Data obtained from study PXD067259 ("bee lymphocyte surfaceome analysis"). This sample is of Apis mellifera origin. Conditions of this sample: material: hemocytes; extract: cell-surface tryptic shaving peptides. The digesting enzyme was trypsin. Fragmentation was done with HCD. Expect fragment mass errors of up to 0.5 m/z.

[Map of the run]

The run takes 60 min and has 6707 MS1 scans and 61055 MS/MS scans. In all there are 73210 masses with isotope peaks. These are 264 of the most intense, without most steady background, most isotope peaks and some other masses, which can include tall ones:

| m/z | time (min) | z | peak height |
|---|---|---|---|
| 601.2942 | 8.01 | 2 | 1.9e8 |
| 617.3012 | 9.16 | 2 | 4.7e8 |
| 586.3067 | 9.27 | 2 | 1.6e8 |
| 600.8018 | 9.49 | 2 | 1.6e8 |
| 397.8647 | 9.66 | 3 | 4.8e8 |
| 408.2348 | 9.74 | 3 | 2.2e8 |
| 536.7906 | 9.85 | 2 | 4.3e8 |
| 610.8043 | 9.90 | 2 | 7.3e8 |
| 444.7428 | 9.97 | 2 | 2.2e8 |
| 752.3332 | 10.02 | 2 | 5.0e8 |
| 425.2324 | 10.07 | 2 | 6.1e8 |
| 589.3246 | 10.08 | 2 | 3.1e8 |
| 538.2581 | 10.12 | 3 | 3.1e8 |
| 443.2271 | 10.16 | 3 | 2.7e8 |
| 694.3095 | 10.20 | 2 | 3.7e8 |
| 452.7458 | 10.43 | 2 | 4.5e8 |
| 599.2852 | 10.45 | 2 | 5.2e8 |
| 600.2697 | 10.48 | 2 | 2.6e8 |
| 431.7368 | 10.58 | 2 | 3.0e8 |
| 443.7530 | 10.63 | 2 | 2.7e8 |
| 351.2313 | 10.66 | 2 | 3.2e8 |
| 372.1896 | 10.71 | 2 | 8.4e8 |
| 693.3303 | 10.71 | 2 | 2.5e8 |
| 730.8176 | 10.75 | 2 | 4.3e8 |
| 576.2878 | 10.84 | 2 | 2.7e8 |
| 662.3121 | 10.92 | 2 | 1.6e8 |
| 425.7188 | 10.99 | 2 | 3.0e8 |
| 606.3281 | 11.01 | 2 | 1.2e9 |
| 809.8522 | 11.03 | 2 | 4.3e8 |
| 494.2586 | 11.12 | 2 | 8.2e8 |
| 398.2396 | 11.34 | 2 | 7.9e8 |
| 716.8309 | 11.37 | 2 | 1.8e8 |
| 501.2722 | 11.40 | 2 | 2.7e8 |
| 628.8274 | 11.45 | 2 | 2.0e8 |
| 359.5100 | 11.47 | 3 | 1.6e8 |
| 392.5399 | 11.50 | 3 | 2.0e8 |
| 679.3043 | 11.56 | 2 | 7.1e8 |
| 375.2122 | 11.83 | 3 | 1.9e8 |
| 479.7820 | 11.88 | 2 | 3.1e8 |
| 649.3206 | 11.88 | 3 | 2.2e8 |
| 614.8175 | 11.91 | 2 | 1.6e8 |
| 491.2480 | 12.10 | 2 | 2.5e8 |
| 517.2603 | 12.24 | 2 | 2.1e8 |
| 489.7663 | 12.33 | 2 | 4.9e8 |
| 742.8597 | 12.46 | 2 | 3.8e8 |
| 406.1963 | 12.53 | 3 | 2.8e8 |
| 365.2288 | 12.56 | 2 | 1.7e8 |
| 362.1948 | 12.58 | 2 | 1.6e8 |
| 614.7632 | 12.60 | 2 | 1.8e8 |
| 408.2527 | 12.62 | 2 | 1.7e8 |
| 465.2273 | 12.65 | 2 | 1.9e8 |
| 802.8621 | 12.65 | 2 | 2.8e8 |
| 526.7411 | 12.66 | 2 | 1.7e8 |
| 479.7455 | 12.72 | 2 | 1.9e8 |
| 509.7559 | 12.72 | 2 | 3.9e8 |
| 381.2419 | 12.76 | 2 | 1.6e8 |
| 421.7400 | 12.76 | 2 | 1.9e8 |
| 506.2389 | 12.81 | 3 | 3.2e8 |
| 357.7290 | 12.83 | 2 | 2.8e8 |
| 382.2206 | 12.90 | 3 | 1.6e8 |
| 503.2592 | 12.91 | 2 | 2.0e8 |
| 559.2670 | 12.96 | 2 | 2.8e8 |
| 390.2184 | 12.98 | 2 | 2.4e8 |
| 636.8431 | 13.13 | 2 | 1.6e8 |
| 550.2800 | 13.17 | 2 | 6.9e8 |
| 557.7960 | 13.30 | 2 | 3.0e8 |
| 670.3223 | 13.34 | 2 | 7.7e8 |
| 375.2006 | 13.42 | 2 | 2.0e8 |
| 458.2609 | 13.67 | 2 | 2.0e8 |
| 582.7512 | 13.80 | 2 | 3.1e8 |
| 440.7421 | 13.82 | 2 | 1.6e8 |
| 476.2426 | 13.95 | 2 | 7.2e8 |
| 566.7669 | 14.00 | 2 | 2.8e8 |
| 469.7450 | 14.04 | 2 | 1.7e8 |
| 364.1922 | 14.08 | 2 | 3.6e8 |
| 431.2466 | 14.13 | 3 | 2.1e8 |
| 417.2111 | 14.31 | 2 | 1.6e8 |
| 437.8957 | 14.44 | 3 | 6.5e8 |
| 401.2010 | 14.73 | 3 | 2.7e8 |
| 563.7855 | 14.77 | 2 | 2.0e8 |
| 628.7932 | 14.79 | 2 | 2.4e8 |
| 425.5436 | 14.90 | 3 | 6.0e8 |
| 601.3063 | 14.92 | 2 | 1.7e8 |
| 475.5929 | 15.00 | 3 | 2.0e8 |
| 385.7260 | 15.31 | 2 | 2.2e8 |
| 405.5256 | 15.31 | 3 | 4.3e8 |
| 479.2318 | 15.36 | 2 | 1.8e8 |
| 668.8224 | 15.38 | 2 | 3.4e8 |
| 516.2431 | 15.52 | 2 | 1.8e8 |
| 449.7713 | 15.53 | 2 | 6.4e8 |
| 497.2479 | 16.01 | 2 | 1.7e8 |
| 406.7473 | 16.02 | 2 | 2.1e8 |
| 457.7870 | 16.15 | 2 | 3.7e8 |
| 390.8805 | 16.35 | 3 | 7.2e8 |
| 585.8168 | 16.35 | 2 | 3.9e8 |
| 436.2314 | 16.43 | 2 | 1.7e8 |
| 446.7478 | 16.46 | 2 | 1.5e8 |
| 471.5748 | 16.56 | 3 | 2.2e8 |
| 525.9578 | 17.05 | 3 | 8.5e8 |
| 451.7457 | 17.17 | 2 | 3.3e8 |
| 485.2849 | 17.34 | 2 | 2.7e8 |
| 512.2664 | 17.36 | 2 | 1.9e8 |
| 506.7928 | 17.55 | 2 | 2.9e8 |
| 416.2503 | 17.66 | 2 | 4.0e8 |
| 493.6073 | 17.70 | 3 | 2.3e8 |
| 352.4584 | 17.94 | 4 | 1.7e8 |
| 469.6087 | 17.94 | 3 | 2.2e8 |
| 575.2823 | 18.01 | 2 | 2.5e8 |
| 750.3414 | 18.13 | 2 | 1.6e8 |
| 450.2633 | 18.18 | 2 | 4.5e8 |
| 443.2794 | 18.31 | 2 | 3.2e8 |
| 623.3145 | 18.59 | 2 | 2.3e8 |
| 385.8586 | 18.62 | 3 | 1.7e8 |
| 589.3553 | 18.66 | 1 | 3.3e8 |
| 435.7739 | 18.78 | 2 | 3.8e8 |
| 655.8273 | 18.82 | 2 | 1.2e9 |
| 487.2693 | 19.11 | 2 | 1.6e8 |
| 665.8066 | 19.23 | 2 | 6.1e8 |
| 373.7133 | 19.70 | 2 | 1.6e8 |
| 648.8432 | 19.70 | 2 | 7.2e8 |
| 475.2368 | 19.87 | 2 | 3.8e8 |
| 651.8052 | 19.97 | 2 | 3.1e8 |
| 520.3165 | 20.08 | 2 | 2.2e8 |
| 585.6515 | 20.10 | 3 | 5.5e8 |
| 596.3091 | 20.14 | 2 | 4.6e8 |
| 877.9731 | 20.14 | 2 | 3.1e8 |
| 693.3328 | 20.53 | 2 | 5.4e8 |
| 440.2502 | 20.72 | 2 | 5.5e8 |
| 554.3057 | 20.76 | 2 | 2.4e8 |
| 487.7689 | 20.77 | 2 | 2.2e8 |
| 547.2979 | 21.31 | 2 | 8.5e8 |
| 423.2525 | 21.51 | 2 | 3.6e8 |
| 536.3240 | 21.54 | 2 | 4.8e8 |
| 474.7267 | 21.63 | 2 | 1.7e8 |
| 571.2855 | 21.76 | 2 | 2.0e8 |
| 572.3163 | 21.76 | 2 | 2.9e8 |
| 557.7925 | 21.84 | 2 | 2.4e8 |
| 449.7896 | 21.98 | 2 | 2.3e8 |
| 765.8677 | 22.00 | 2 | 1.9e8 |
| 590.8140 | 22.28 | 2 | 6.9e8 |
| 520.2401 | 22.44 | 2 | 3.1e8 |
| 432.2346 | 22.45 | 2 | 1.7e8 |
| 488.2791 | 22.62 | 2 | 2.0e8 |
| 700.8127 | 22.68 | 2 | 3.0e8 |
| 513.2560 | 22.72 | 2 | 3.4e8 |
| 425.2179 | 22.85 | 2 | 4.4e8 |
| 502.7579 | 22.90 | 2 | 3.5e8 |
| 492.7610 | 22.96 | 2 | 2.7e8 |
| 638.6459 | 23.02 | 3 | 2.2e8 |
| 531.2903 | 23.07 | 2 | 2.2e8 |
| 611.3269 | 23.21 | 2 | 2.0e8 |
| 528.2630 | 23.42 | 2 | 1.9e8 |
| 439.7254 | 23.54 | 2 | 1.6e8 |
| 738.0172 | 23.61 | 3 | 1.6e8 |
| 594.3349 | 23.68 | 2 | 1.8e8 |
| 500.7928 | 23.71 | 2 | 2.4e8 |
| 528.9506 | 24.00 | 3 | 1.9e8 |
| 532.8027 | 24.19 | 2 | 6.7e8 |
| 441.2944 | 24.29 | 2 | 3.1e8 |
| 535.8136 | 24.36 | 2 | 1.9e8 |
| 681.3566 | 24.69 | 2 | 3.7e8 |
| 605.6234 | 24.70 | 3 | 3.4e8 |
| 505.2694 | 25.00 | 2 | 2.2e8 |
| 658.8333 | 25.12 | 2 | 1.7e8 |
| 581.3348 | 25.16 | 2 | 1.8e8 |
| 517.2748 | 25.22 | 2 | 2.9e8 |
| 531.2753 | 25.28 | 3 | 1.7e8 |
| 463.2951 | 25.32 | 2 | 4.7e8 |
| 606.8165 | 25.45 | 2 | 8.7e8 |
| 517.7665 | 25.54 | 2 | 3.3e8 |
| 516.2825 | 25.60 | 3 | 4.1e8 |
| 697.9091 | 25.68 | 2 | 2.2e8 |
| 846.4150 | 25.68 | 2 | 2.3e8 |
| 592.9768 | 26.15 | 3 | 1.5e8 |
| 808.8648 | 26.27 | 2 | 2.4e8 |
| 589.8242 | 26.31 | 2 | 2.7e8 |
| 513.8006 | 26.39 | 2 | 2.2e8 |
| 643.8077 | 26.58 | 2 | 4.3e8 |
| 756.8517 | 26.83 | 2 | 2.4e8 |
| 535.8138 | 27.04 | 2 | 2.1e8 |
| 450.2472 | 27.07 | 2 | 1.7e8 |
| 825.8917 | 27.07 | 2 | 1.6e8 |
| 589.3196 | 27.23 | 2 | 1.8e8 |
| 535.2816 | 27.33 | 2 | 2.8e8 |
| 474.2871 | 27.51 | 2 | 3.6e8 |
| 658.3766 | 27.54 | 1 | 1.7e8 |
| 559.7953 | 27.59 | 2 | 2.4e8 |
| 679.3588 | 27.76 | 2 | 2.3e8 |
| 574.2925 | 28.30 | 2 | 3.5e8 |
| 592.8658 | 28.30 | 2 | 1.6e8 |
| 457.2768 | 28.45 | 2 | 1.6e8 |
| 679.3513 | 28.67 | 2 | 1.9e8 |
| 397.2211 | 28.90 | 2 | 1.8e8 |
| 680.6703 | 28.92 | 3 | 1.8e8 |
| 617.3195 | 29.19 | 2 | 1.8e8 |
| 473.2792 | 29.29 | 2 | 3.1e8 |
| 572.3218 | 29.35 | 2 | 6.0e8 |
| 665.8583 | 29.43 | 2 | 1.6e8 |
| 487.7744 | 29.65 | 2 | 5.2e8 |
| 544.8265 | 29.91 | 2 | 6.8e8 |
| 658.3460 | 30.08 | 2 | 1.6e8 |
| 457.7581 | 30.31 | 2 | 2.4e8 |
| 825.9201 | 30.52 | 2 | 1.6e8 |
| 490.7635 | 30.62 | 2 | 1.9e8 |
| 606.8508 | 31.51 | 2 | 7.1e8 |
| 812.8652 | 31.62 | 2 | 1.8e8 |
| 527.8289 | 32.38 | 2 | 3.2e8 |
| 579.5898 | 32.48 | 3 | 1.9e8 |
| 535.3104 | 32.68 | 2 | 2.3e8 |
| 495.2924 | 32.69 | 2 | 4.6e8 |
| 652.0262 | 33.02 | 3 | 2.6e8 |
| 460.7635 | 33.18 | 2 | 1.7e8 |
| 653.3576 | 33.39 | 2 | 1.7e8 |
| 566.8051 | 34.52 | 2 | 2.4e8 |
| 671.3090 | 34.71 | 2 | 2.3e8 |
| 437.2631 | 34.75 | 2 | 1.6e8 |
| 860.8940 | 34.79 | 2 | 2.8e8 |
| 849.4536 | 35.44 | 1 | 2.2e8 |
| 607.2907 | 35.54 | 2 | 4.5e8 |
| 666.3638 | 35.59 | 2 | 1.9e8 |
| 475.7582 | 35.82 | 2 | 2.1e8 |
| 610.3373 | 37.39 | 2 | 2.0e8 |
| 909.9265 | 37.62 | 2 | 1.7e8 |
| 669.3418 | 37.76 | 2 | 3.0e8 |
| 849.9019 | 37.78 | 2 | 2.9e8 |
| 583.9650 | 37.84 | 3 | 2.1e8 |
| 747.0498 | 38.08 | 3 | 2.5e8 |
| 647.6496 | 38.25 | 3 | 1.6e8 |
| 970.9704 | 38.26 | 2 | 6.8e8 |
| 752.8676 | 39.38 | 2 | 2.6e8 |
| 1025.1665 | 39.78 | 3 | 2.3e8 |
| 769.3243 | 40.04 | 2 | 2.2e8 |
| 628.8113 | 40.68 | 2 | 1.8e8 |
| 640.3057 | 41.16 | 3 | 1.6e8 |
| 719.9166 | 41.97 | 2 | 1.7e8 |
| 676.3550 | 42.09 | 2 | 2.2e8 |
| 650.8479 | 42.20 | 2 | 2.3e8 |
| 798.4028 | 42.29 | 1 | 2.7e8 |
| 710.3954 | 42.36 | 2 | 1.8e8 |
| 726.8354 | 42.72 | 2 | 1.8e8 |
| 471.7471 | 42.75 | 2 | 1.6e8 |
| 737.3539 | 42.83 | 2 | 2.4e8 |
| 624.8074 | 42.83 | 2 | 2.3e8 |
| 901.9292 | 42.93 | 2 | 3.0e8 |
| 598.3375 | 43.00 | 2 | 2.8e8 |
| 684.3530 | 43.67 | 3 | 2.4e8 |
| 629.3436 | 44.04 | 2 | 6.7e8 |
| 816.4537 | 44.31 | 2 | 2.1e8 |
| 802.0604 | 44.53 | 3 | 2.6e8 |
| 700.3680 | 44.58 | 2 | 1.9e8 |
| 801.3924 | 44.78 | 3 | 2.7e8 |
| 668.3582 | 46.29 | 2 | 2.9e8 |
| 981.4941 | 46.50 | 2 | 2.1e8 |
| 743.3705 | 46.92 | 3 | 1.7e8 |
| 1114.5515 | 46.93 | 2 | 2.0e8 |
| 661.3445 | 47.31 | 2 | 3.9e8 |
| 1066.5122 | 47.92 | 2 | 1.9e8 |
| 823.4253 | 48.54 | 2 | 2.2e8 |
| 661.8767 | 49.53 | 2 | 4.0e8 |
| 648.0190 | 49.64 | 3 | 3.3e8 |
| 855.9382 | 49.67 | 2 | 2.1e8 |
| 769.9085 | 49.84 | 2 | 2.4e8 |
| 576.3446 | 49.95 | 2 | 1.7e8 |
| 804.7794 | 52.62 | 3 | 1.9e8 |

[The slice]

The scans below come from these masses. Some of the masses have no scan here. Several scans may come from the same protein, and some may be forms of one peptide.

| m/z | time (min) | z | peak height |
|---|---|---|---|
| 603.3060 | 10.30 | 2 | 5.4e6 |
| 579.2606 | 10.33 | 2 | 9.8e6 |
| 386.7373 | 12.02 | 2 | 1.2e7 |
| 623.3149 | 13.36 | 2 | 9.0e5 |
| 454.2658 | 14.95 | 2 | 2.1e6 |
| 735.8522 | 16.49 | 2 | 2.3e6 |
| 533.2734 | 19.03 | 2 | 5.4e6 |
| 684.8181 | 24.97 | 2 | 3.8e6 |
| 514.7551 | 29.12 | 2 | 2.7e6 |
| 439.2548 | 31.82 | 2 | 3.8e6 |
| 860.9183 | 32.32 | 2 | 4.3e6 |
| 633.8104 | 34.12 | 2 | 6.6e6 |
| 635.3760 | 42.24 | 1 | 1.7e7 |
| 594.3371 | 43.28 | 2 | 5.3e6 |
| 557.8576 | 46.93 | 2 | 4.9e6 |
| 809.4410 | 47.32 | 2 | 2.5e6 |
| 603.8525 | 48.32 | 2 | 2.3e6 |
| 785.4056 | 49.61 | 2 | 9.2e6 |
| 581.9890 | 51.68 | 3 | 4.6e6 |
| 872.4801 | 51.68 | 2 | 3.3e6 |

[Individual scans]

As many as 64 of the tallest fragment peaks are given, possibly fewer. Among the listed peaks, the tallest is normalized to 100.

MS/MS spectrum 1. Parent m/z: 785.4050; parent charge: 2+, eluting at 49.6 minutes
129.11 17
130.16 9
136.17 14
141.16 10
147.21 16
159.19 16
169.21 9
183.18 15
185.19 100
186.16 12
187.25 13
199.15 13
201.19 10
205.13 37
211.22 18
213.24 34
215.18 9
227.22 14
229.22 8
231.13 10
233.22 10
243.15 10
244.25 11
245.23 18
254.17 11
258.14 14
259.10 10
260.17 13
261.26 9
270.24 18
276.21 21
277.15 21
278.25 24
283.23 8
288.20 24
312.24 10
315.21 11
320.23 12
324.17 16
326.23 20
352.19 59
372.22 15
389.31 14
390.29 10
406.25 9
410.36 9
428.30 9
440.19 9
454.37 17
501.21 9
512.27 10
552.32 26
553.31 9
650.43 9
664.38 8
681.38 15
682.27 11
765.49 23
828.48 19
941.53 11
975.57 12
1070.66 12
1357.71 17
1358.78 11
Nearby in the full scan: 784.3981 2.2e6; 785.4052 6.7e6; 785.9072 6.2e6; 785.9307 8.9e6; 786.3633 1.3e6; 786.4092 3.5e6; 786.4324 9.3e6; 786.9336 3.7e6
Rank 1: VLGTEELFEYLEK
Conf.: confident, 99%
From: Casein kinase II subunit alpha (409767, A0A7M7H0T0)
Peak labels:
mz,ion
185.19,a(2)
213.24,b(2)
552.32,y(4)
276.21,y(2)
828.48,y(6)
270.24,b(3)
1357.71,y(11)
129.11,y(1)-H2O
147.21,y(1)
681.38,y(5)
372.22,y(3)-NH3
136.17,imm. Y
389.31,y(3)
1070.66,y(8)
941.53,y(7)
1358.78,y(11) isotope
553.31,y(4) isotope
664.38,y(5)-NH3

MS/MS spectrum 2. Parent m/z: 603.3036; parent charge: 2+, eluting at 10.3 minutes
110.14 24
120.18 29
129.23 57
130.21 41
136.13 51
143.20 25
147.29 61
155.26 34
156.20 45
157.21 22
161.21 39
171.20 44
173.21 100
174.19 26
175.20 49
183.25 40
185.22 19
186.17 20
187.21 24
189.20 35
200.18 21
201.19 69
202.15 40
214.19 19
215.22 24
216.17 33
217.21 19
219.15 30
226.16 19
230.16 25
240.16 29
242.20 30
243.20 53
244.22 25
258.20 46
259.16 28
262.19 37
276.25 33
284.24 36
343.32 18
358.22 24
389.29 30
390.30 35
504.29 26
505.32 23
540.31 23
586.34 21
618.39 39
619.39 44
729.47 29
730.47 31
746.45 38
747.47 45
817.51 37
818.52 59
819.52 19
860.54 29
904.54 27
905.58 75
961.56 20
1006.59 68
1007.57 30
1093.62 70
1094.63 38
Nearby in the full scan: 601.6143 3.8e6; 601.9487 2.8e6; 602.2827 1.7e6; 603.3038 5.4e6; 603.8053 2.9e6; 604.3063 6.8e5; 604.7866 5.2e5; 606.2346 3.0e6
Rank 1: ISTSAQNDLEK
Conf.: confident, 99%
From: Paraplegin (410289, A0A7M7GRX6)
Peak labels:
mz,ion
173.21,a(2)
201.19,b(2)
147.29,y(1)
129.23,y(1)-H2O
183.25,b(2)-H2O
618.39,y(5)
746.45,y(6)
817.51,y(7)
284.24,b(3)-H2O
276.25,y(2)
389.29,b(4) or y(3)
729.47,y(6)-NH3
904.54,y(8)
504.29,y(4)

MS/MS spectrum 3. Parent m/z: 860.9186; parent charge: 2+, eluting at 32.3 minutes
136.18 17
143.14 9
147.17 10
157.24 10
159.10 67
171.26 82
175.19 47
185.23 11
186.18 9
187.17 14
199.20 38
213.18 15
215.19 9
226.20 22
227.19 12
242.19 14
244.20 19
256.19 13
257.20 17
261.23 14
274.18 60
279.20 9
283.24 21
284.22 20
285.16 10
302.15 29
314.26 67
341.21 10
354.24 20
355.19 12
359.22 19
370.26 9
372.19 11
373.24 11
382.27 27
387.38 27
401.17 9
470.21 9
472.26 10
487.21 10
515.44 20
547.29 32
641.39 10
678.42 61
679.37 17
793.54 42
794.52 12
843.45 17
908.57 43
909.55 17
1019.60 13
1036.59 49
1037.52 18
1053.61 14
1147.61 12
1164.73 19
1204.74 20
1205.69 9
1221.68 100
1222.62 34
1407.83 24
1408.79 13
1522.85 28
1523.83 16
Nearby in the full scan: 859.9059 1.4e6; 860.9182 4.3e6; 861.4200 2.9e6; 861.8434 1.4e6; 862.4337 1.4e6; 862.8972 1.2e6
Rank 1: VVDWGQQDDYQLVR
Conf.: confident, 99%
From: Casein kinase II subunit alpha (409767, A0A7M7H0T0)
Peak labels:
mz,ion
1221.68,y(10)
171.26,a(2)
159.10,imm. W
314.26,b(3)
678.42,y(5)
274.18,y(2)
1036.59,y(8)
175.19,y(1)
908.57,y(7)
793.54,y(6)
199.20,b(2)
1222.62,y(10) isotope
1522.85,y(12)
387.38,y(3)
1407.83,y(11)
515.44,y(4)
1164.73,y(9)
1037.52,y(8) isotope
136.18,imm. Y
257.20,y(2)-NH3
909.55,y(7) isotope
679.37,y(5) isotope
1523.83,y(12) isotope
1408.79,y(11) isotope
256.19,y(2)-H2O
1019.60,y(8)-NH3
1147.61,y(9)-NH3
794.52,y(6) isotope
157.24,y(1)-H2O
472.26,a(4)
370.26,y(3)-NH3

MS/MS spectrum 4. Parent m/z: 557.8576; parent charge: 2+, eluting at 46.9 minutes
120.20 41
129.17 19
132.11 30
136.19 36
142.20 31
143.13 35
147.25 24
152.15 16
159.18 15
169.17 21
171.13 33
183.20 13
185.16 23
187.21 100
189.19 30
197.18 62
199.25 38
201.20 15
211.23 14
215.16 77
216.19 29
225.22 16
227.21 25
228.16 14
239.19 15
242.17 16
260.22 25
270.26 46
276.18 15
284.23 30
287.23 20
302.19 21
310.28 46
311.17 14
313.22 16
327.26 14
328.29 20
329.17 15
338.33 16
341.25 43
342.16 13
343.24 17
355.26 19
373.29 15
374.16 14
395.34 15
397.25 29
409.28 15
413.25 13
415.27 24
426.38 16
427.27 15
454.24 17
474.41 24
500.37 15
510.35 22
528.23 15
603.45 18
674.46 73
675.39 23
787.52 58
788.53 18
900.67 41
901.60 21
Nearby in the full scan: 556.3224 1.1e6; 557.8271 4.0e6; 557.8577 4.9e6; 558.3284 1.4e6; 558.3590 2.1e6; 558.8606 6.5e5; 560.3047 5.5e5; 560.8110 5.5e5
Rank 1: LTLLAETLLK
Conf.: confident, 99%
From: Paraplegin (410289, A0A7M7GRX6)
Peak labels:
mz,ion
187.21,a(2)
215.16,b(2)
674.46,y(6)
197.18,b(2)-H2O
787.52,y(7)
310.28,b(3)-H2O
900.67,y(8)
260.22,y(2)
474.41,y(4)
147.25,y(1)
675.39,y(6) isotope
901.60,y(8) isotope
302.19,y(5)++
328.29,b(3)
129.17,y(1)-H2O
603.45,y(5)
788.53,y(7) isotope
373.29,y(3)

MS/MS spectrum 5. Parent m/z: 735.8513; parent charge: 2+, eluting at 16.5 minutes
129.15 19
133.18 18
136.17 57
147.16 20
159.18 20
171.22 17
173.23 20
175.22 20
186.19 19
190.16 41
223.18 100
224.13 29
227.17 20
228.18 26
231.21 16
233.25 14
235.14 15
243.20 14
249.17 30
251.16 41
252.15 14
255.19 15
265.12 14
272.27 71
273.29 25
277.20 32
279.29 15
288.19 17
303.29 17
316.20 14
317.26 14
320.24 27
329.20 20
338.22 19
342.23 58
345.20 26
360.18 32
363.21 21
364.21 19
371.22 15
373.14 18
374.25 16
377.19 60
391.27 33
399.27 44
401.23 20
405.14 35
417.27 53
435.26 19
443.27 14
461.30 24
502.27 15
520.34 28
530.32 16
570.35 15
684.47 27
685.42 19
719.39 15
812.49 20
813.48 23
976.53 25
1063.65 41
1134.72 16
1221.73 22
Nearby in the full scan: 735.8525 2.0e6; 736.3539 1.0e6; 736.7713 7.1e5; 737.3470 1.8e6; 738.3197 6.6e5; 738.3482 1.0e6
Rank 1: SYSASYQNANIPR
Conf.: confident, 99%
From: RNA helicase (411250, A0A7M7GSV8)
Peak labels:
mz,ion
223.18,a(2)
272.27,y(2)
136.17,imm. Y
251.16,b(2)
391.27,b(4)-H2O
684.47,y(6)
320.24,b(3)-H2O
812.49,y(7)
175.22,y(1)
338.22,b(3)
570.35,y(5)
255.19,y(2)-NH3
233.25,b(2)-H2O

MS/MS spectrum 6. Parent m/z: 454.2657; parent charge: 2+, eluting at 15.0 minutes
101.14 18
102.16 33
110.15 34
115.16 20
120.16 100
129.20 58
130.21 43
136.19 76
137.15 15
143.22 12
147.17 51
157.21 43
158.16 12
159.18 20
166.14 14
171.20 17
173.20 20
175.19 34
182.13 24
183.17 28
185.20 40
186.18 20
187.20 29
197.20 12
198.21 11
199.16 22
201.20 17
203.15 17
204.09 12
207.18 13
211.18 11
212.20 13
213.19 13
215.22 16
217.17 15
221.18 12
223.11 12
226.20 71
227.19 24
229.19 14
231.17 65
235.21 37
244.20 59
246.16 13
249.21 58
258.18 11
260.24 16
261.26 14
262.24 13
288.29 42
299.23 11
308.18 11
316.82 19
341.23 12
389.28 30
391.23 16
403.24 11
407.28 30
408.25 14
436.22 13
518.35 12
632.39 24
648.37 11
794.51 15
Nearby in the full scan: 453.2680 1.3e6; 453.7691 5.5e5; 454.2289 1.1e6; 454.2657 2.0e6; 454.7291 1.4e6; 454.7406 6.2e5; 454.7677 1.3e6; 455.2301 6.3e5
Rank 1: IFKKEDK
Conf.: leaning, 75%
Peak labels:
mz,ion
120.16,imm. F
129.20,y(1)-H2O
147.17,y(1)
389.28,b(3)
391.23,y(3)
260.24,y(4)++
794.51,y(6)

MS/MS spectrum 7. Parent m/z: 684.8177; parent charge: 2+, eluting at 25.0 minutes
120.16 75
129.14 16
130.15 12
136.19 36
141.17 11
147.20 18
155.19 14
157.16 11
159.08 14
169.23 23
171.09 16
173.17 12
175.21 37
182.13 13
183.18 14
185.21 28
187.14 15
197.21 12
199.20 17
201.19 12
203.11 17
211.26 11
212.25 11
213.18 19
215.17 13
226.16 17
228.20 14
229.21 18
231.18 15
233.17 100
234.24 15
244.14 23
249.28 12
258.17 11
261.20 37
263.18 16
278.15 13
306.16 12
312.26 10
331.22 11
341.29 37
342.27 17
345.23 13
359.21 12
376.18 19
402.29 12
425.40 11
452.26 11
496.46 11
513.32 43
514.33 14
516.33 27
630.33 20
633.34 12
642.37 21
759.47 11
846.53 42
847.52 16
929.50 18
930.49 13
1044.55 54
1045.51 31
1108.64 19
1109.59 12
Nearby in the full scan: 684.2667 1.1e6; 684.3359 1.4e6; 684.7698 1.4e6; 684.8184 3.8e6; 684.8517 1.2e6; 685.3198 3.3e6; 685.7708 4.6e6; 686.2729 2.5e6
Rank 1: FIDM[Oxidation]SENPIMR
Conf.: confident, 99%
From: CDP-diacylglycerol--inositol 3-phosphatidyltransferase (411408, A0A7M7TFC1)
Peak labels:
mz,ion
233.17,a(2)
846.53,y(7)
261.20,b(2)
175.21,y(1)
516.33,y(4)
630.33,y(5)
1108.64,y(9)
376.18,b(3)
847.52,y(7) isotope
402.29,y(3)-NH3
306.16,y(2)
1109.59,y(9) isotope
157.16,y(1)-H2O
759.47,y(6)

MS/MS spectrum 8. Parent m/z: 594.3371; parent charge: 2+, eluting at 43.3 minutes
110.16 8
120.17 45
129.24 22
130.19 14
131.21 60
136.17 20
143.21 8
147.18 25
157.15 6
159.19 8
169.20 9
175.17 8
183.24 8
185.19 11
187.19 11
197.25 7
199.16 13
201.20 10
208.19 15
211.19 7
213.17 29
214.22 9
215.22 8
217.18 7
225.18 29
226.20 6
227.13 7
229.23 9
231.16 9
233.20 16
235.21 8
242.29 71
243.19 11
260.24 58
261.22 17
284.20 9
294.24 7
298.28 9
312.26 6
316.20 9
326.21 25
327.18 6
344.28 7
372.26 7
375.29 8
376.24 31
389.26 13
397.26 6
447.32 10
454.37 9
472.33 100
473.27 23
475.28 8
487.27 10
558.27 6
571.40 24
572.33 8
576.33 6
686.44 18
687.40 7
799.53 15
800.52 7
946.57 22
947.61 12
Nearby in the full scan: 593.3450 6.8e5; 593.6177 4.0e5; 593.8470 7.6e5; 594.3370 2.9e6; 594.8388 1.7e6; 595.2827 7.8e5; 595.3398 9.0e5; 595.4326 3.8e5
Rank 1: LQFLDVPDIK
Conf.: confident, 99%
From: Paraplegin (410289, A0A7M7GRX6)
Peak labels:
mz,ion
472.33,y(4)
242.29,b(2) or y(2)-H2O
260.24,y(2)
120.17,imm. F
225.18,b(2)-NH3
147.18,y(1)
571.40,y(5)
473.27,y(4) isotope
946.57,y(8)
129.24,y(1)-H2O
686.44,y(6)
799.53,y(7)
389.26,b(3)
947.61,y(8) isotope
454.37,y(4)-H2O
572.33,y(5) isotope
375.29,y(3)
687.40,y(6) isotope
800.52,y(7) isotope
372.26,b(3)-NH3

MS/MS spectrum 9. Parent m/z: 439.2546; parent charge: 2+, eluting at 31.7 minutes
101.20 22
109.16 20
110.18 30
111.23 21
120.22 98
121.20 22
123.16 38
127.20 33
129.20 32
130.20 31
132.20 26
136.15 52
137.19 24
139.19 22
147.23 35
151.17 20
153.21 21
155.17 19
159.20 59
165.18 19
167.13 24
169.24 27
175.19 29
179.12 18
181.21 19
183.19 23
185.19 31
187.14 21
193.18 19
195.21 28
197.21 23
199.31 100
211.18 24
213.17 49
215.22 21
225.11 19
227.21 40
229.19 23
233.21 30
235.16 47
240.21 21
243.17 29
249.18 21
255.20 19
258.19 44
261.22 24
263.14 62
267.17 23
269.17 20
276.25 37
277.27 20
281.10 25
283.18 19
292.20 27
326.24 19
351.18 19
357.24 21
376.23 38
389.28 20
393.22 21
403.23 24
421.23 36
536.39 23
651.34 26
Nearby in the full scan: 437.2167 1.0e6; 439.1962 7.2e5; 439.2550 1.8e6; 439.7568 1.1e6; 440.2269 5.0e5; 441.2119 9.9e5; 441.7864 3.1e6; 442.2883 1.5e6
Rank 1: LIDFLEK
Conf.: leaning, 80%
From: RNA helicase (411250, A0A7M7GSV8), if the peptide is right
Peak labels:
mz,ion
199.31,a(2)
120.22,imm. F
227.21,b(2)
276.25,y(2)
147.23,y(1)
129.20,y(1)-H2O
651.34,y(5)
536.39,y(4)
389.28,y(3)

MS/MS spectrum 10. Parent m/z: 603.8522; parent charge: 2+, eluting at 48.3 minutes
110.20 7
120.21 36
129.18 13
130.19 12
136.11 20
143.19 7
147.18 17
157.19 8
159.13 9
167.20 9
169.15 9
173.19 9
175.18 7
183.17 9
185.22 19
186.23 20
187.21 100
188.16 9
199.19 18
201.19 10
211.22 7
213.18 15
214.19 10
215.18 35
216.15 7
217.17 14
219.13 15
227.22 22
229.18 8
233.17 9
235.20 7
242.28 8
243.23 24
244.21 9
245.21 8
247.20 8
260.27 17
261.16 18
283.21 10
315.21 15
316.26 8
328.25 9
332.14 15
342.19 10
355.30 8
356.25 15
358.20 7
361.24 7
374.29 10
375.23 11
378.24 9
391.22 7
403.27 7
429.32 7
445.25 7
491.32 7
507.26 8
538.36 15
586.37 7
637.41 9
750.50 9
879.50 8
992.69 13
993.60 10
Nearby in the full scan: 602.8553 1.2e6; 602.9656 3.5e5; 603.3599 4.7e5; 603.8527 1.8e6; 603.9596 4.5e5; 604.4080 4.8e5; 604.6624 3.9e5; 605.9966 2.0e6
Rank 1: TILELVYDIK
Conf.: confident, 99%
From: V-type proton ATPase subunit G (551961, A0A7M7R823)
Peak labels:
mz,ion
187.21,a(2)
215.18,b(2)
243.23,y(2)-NH3
136.11,imm. Y
260.27,y(2)
147.18,y(1)
538.36,y(4)
992.69,y(8)
129.18,y(1)-H2O
375.23,y(3)
993.60,y(8) isotope
750.50,y(6)
328.25,b(3)
637.41,y(5)
242.28,y(2)-H2O
879.50,y(7)
358.20,y(3)-NH3
429.32,a(4)

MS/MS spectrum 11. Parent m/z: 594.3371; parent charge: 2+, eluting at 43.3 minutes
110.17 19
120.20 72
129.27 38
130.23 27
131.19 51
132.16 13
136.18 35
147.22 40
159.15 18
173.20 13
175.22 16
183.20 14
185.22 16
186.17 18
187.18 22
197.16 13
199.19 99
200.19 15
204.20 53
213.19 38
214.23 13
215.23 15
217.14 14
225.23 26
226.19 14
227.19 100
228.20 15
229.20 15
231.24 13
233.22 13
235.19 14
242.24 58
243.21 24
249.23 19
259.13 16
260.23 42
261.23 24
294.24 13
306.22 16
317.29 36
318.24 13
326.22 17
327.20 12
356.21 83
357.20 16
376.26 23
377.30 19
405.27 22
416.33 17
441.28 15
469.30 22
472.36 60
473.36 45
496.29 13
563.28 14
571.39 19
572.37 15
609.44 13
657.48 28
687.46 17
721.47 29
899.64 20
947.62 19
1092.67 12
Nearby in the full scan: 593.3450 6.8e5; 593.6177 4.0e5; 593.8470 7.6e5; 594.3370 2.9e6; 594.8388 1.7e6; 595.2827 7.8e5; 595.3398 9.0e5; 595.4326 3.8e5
The same precursor as scan 8 and at about the same time. Shared peaks include that scan's y(1), y(2), y(4) and y(5).
Rank 1: LQFLDVPDIK
Conf.: fairly confident, 90%
From: Paraplegin (410289, A0A7M7GRX6)
Peak labels:
mz,ion
120.20,imm. F
472.36,y(4)
242.24,b(2)
260.23,y(2)
147.22,y(1)
129.27,y(1)-H2O
225.23,b(2)-NH3
571.39,y(5)

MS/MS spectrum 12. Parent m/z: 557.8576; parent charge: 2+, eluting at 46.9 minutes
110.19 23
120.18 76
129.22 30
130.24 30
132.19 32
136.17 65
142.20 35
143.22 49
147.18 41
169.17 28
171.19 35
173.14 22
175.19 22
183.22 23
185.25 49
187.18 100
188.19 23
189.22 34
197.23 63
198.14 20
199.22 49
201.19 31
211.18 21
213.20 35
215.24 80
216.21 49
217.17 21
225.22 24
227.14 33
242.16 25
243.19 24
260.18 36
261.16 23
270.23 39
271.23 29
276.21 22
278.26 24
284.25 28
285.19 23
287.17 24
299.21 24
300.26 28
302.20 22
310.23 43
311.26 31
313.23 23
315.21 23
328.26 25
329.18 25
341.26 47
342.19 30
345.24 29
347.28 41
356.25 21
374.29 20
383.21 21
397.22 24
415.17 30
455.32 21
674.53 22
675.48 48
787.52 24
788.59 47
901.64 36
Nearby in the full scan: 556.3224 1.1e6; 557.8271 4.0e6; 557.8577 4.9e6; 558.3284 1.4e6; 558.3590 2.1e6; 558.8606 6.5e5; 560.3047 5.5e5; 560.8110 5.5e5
Same precursor as scan 4 and at about the same time. Shared peaks include that scan's b(2), b(3), y(1), y(2), y(5)++, y(6) and y(7).
Rank 1: LTLLAETLLK
Conf.: confident, 99%
From: Paraplegin (410289, A0A7M7GRX6)
Peak labels:
mz,ion
187.18,a(2)
215.24,b(2)
197.23,b(2)-H2O
310.23,b(3)-H2O
147.18,y(1)
260.18,y(2)
129.22,y(1)-H2O
300.26,a(3)
328.26,b(3)
242.16,y(2)-H2O
787.52,y(7)
302.20,y(5)++
674.53,y(6)
356.25,y(3)-NH3

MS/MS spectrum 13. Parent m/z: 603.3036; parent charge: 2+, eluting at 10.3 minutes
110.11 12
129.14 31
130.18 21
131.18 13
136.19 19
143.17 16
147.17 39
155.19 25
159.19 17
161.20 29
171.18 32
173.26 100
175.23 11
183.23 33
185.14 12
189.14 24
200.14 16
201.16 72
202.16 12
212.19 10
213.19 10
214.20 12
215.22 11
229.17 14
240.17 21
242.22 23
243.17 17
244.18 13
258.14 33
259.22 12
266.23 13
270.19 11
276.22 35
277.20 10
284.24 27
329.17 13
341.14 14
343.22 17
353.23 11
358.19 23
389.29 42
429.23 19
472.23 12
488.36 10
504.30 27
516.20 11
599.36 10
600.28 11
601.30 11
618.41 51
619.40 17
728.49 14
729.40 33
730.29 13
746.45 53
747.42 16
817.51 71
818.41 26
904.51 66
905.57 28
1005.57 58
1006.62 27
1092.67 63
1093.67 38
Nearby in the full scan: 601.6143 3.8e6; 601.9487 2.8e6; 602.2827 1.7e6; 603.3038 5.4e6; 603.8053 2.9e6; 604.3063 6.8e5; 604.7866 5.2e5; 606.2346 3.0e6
The same precursor as scan 2 and at about the same time. The peaks in common include scan 2's b(2), y(1), y(2), y(4), y(5), y(6), y(7) and y(8).
Rank 1: ISTSAQNDLEK
Conf.: confident, 99%
From: Paraplegin (410289, A0A7M7GRX6)
Peak labels:
mz,ion
173.26,a(2)
201.16,b(2)
817.51,y(7)
904.51,y(8)
1092.67,y(10)
1005.57,y(9)
746.45,y(6)
618.41,y(5)
389.29,y(3) or b(4)
147.17,y(1)
1093.67,y(10) isotope
276.22,y(2)
183.23,b(2)-H2O
129.14,y(1)-H2O
905.57,y(8) isotope
504.30,y(4)
1006.62,y(9) isotope
284.24,b(3)-H2O
818.41,y(7) isotope
619.40,y(5) isotope
747.42,y(6) isotope

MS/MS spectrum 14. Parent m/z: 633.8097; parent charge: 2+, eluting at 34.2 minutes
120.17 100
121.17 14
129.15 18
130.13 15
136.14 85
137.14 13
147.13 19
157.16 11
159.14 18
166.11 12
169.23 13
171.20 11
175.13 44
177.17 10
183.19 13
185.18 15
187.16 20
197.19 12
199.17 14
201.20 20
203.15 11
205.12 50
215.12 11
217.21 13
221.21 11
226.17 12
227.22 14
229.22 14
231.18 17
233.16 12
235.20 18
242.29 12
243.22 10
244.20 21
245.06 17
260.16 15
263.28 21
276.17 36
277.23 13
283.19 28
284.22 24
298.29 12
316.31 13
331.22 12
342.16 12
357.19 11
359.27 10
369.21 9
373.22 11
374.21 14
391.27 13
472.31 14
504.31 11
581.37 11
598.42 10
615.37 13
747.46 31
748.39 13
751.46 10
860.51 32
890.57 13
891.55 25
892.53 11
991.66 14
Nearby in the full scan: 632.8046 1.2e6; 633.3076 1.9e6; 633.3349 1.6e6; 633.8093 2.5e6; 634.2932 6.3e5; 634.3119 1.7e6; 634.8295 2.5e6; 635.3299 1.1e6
Rank 1: FGAMLDQLTDR
Conf.: confident, 99%
From: CDP-diacylglycerol--inositol 3-phosphatidyltransferase (411408, A0A7M7TFC1)
Peak labels:
mz,ion
205.12,b(2)
175.13,y(1)
276.17,b(3)
860.51,y(7)
747.46,y(6)
187.16,b(2)-H2O
991.66,y(8)
374.21,y(3)-NH3 or y(6)++
748.39,y(6) isotope
391.27,y(3)
615.37,y(5)-NH3
157.16,y(1)-H2O
373.22,y(3)-H2O
504.31,y(4)
177.17,a(2)

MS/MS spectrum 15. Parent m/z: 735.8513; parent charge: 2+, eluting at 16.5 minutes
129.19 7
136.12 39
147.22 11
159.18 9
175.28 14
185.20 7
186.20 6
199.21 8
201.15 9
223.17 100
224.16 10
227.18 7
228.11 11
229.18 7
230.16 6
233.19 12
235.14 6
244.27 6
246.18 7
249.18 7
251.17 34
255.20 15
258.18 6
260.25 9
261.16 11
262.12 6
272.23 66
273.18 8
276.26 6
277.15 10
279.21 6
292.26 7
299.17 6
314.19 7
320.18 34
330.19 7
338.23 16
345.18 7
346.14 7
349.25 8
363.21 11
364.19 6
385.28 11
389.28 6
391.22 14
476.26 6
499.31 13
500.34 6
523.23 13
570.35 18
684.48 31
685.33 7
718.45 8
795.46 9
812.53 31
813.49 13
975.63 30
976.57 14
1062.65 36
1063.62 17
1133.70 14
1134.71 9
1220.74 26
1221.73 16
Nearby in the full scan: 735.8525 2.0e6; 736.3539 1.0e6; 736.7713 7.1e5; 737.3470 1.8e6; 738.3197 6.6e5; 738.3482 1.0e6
The same precursor as scan 5 and at about the same time. Shared peaks include that scan's b(2), b(3), y(1), y(2), y(5), y(6) and y(7).
Rank 1: SYSASYQNANIPR
Conf.: confident, 99%
From: RNA helicase (411250, A0A7M7GSV8)
Peak labels:
mz,ion
223.17,a(2)
272.23,y(2)
136.12,imm. Y
1062.65,y(9)
320.18,b(3)-H2O
251.17,b(2)
684.48,y(6)
812.53,y(7)
975.63,y(8)
1220.74,y(11)
570.35,y(5)
1063.62,y(9) isotope
1221.73,y(11) isotope
338.23,b(3)
255.20,y(2)-NH3
1133.70,y(10)
976.57,y(8) isotope
391.22,b(4)-H2O
175.28,y(1)
499.31,y(4)
813.49,y(7) isotope
233.19,b(2)-H2O
385.28,y(3)
1134.71,y(10) isotope
795.46,y(7)-NH3
685.33,y(6) isotope

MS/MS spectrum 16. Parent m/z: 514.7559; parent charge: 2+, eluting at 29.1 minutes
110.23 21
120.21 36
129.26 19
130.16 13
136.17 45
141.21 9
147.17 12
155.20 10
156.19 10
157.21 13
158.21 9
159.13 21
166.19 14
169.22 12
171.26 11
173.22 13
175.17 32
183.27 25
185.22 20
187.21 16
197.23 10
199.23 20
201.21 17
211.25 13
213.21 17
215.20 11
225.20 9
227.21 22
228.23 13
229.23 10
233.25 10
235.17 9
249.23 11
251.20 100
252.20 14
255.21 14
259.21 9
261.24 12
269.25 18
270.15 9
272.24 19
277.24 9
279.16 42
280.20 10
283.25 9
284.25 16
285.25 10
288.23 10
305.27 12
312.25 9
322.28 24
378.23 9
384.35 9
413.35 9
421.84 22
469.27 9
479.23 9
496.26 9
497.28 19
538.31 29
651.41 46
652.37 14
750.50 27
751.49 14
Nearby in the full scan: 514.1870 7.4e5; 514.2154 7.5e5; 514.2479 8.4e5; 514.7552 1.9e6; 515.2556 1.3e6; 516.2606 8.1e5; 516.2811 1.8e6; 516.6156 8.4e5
Rank 1: DYVLSEFR
Conf.: confident, 99%
From: RNA helicase (411250, A0A7M7GSV8)
Peak labels:
mz,ion
251.20,a(2)
651.41,y(5)
136.17,imm. Y
279.16,b(2)
120.21,imm. F
175.17,y(1)
538.31,y(4)
750.50,y(6)
322.28,y(2)
652.37,y(5) isotope
751.49,y(6) isotope
157.21,y(1)-H2O
378.23,b(3)

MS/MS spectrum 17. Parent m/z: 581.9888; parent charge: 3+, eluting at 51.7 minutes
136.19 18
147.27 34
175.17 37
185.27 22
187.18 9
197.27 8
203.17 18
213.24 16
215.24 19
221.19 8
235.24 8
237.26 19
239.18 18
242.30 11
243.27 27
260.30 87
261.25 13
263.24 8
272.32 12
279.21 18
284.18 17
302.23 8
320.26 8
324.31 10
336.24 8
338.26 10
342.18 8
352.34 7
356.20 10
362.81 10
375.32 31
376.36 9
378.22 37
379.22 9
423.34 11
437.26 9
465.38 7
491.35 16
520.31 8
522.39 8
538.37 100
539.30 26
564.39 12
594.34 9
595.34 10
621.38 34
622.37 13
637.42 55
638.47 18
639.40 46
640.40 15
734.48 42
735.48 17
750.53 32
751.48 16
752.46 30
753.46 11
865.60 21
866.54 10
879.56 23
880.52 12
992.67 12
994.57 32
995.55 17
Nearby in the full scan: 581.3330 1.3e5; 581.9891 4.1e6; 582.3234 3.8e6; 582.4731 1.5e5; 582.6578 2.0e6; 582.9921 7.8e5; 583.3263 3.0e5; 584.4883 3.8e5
Compared with scan 10, the neutral mass is about 537.25 Da heavier. Recurring here: scan 10's y(1), y(2), y(3), y(5), y(6), y(7) and y(8). Moved by the same mass: scan 10's b(2) to 752.46 (b(7) here), b(3) to 865.60 (b(8) here).
Rank 1: DSVVHTILELVYDIK
Conf.: confident, 99%
From: V-type proton ATPase subunit G (551961, A0A7M7R823)
Peak labels:
mz,ion
538.37,y(4) or b(5)
260.30,y(2)
637.42,y(5)
639.40,b(6)
175.17,a(2)
147.27,y(1)
621.38,b(6)-H2O
750.53,y(6)
994.57,b(9)
375.32,y(3)
752.46,b(7)
243.27,y(2)-NH3
879.56,y(7)
865.60,b(8)
638.47,y(5) isotope
136.19,imm. Y
203.17,b(2)
284.18,b(3)-H2O
995.55,b(9) isotope
751.48,y(6) isotope
640.40,b(6) isotope
622.37,b(6)-H2O isotope
880.52,y(7) isotope
992.67,y(8)
753.46,b(7) isotope
242.30,y(2)-H2O
866.54,b(8) isotope
376.36,y(3) isotope
320.26,b(6)++
302.23,b(3)

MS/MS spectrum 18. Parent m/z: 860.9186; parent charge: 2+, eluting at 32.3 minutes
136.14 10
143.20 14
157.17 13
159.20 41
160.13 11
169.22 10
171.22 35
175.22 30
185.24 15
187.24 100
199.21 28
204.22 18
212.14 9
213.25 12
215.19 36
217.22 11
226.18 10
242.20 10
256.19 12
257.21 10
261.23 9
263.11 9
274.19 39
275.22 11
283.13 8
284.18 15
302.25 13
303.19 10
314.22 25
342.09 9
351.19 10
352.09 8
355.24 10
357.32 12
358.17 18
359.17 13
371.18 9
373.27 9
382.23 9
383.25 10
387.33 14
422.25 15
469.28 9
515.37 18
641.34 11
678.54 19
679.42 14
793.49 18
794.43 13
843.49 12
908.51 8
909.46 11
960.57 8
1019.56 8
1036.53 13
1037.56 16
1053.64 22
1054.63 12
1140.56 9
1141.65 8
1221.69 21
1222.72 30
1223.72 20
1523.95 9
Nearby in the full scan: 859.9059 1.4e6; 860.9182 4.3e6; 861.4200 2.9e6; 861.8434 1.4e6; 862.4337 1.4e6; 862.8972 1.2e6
Same precursor as scan 3 and at about the same time. Recurring here: scan 3's y(2), y(3), y(4), y(5), y(6), y(7), y(8) and y(10).
Rank 1: VVDWGQQDDYQLVR
Conf.: confident, 99%
From: Casein kinase II subunit alpha (409767, A0A7M7H0T0)
Peak labels:
mz,ion
159.20,imm. W
274.19,y(2)
171.22,a(2)
175.22,y(1)
199.21,b(2)
314.22,b(3)
1221.69,y(10)
678.54,y(5)
515.37,y(4)
793.49,y(6)
387.33,y(3)
1036.53,y(8)
157.17,y(1)-H2O
256.19,y(2)-H2O
136.14,imm. Y
908.51,y(7)
1019.56,y(8)-NH3

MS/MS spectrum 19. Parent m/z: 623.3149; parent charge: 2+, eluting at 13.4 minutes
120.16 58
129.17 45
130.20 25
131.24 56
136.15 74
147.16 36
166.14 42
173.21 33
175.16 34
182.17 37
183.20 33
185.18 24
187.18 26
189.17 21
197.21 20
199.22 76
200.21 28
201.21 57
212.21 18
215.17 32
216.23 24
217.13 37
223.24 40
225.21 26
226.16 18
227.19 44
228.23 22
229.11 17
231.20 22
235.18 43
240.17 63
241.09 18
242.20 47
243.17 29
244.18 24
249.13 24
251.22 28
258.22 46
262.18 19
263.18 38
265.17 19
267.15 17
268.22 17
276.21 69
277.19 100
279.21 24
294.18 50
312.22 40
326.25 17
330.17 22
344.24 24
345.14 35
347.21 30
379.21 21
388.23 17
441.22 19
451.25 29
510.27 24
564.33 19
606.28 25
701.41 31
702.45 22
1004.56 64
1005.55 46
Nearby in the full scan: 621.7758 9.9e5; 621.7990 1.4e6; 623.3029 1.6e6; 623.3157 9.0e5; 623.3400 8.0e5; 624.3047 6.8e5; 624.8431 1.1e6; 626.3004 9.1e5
Rank 1: LQSSEHIFER
Conf.: fairly confident, 90%
From: Paraplegin (410289, A0A7M7GRX6)
Peak labels:
mz,ion
1004.56,y(8)
120.16,imm. F
242.20,b(2)
1005.55,y(8) isotope
312.22,b(3)-NH3
175.16,y(1)
701.41,y(5)
451.25,y(3)
225.21,b(2)-NH3
564.33,y(4)
388.23,a(4)

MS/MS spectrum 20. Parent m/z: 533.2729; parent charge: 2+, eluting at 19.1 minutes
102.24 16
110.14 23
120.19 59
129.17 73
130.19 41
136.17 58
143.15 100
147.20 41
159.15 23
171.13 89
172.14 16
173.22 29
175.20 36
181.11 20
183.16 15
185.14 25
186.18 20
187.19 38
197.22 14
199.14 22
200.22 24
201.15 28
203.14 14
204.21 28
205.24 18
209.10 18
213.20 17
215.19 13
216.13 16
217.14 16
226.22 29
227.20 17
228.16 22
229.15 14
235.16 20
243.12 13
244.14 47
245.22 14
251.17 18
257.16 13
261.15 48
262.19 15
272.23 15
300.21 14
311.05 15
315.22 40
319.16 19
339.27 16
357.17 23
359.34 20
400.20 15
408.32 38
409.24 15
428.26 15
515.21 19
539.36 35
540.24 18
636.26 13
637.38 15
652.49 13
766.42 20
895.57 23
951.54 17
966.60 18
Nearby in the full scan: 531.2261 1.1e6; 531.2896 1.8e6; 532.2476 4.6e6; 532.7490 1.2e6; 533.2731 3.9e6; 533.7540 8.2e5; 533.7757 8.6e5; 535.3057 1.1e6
Rank 1: VAENIMFNK
Conf.: confident, 99%
From: Paraplegin (410289, A0A7M7GRX6)
Peak labels:
mz,ion
143.15,a(2)
171.13,b(2)
129.17,y(1)-H2O
120.19,imm. F
261.15,y(2)
147.20,y(1)
408.32,y(3)
539.36,y(4)
895.57,y(7)
766.42,y(6)
966.60,y(8)
272.23,a(3)
409.24,y(3) isotope
300.21,b(3)
652.49,y(5)
243.12,y(2)-H2O

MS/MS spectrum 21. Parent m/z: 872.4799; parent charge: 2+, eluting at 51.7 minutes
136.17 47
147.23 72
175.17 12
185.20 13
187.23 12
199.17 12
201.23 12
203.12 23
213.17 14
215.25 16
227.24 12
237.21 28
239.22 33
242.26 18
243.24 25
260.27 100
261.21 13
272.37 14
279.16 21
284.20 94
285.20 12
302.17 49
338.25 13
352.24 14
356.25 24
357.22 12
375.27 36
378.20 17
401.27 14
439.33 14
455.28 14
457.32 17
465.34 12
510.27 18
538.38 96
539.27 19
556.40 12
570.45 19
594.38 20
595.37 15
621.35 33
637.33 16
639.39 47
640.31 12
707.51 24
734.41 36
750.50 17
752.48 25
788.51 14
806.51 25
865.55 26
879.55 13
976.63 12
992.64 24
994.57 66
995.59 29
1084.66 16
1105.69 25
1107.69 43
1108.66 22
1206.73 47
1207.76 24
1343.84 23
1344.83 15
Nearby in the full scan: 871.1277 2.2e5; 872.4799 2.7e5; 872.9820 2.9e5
The same neutral mass as scan 17, at another charge and at about the same time. The peaks in common include that scan's b(9), y(1), y(2), y(3), y(5), y(6), y(7) and y(8).
Rank 1: DSVVHTILELVYDIK
Conf.: confident, 99%
From: V-type proton ATPase subunit G (551961, A0A7M7R823)
Peak labels:
mz,ion
260.27,y(2)
538.38,y(4)
284.20,b(3)-H2O
147.23,y(1)
994.57,b(9)
302.17,b(3)
639.39,b(6)
1206.73,y(10)
136.17,imm. Y
1107.69,b(10)
375.27,y(3)
734.41,b(7)-H2O
621.35,b(6)-H2O
995.59,b(9) isotope
865.55,b(8)
243.24,y(2)-NH3
1105.69,y(9)
752.48,b(7)
992.64,y(8)
1207.76,y(10) isotope
203.12,b(2)
1343.84,y(11)
1108.66,b(10) isotope
539.27,y(4) isotope
510.27,a(5)
242.26,y(2)-H2O
750.50,y(6)
637.33,y(5)
1344.83,y(11) isotope
401.27,b(4)
879.55,y(7)
185.20,b(2)-H2O
640.31,b(6) isotope
175.17,a(2)
976.63,b(9)-H2O

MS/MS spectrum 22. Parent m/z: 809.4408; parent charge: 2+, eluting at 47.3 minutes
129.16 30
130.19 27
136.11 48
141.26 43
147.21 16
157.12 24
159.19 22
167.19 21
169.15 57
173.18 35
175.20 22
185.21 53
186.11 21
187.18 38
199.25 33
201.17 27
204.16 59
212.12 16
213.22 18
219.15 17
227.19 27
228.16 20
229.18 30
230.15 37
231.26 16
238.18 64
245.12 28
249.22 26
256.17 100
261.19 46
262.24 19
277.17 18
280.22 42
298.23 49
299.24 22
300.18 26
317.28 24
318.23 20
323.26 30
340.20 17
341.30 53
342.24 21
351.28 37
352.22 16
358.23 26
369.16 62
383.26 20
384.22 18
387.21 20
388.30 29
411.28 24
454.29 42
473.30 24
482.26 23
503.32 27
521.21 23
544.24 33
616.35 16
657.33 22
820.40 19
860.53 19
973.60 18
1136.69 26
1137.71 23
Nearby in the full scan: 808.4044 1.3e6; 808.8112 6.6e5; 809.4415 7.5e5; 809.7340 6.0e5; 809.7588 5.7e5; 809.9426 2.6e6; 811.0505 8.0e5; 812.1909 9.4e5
Rank 1: APSIIYIDEIDAIGK
Conf.: confident, 99%
From: Paraplegin (410289, A0A7M7GRX6)
Peak labels:
mz,ion
256.17,b(3)
238.18,b(3)-H2O
369.16,b(4)
204.16,y(2)
169.15,b(2)
341.30,a(4)
136.11,imm. Y
141.26,a(2)
454.29,a(5)
187.18,y(2)-NH3
351.28,b(4)-H2O
129.16,y(1)-H2O
388.30,y(4)
503.32,y(5)
300.18,y(3)-NH3
1136.69,y(10)
317.28,y(3)
1137.71,y(10) isotope
482.26,b(5)
860.53,y(8)
973.60,y(9)
616.35,y(6)
147.21,y(1)

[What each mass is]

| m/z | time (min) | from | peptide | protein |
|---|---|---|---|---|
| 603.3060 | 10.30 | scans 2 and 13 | ISTSAQNDLEK | Paraplegin (A0A7M7GRX6) |
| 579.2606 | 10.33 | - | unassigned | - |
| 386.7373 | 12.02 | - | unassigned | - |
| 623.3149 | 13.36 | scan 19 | LQSSEHIFER | Paraplegin (A0A7M7GRX6) |
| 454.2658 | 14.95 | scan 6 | IFKKEDK (uncertain) | - |
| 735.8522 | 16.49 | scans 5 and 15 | SYSASYQNANIPR | RNA helicase (A0A7M7GSV8) |
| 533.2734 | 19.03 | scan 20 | VAENIMFNK | Paraplegin (A0A7M7GRX6) |
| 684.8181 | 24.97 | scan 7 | FIDM[Oxidation]SENPIMR | CDP-diacylglycerol--inositol 3-phosphatidyltransferase (A0A7M7TFC1) |
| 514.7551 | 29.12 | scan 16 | DYVLSEFR | RNA helicase (A0A7M7GSV8) |
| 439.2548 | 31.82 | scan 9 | LIDFLEK (uncertain) | RNA helicase (A0A7M7GSV8), if the peptide is right |
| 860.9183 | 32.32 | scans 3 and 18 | VVDWGQQDDYQLVR | Casein kinase II subunit alpha (A0A7M7H0T0) |
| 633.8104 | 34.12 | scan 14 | FGAMLDQLTDR | CDP-diacylglycerol--inositol 3-phosphatidyltransferase (A0A7M7TFC1) |
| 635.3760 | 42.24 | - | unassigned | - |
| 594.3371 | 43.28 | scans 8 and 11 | LQFLDVPDIK | Paraplegin (A0A7M7GRX6) |
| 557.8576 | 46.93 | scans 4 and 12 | LTLLAETLLK | Paraplegin (A0A7M7GRX6) |
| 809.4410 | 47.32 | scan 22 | APSIIYIDEIDAIGK | Paraplegin (A0A7M7GRX6) |
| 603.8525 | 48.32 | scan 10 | TILELVYDIK | V-type proton ATPase subunit G (A0A7M7R823) |
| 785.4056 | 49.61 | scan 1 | VLGTEELFEYLEK | Casein kinase II subunit alpha (A0A7M7H0T0) |
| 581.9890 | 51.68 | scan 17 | DSVVHTILELVYDIK | V-type proton ATPase subunit G (A0A7M7R823) |
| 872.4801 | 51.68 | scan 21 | DSVVHTILELVYDIK | V-type proton ATPase subunit G (A0A7M7R823) |

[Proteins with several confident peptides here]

- Scans 1, 3 and 18: 2 peptides of Casein kinase II subunit alpha (409767, A0A7M7H0T0). These scans cover residues 28-41 and 246-258 of its 468 residues.
- Scans 2, 4, 8, 11, 12, 13, 19, 20 and 22: 6 peptides of Paraplegin (410289, A0A7M7GRX6). These scans cover residues 199-208, 384-398, 599-608, 617-636 and 706-715 of its 752 residues.
- Scans 5, 15 and 16: 2 peptides of RNA helicase (411250, A0A7M7GSV8). These scans cover residues 395-402 and 616-628 of its 728 residues. Scan 9 may belong here too.
- Scans 7 and 14: 2 peptides of CDP-diacylglycerol--inositol 3-phosphatidyltransferase (411408, A0A7M7TFC1). These scans cover residues 64-74 and 123-133 of its 217 residues.
- Scans 10, 17 and 21: 2 peptides of V-type proton ATPase subunit G (551961, A0A7M7R823). These scans cover residues 93-107 of its 118 residues.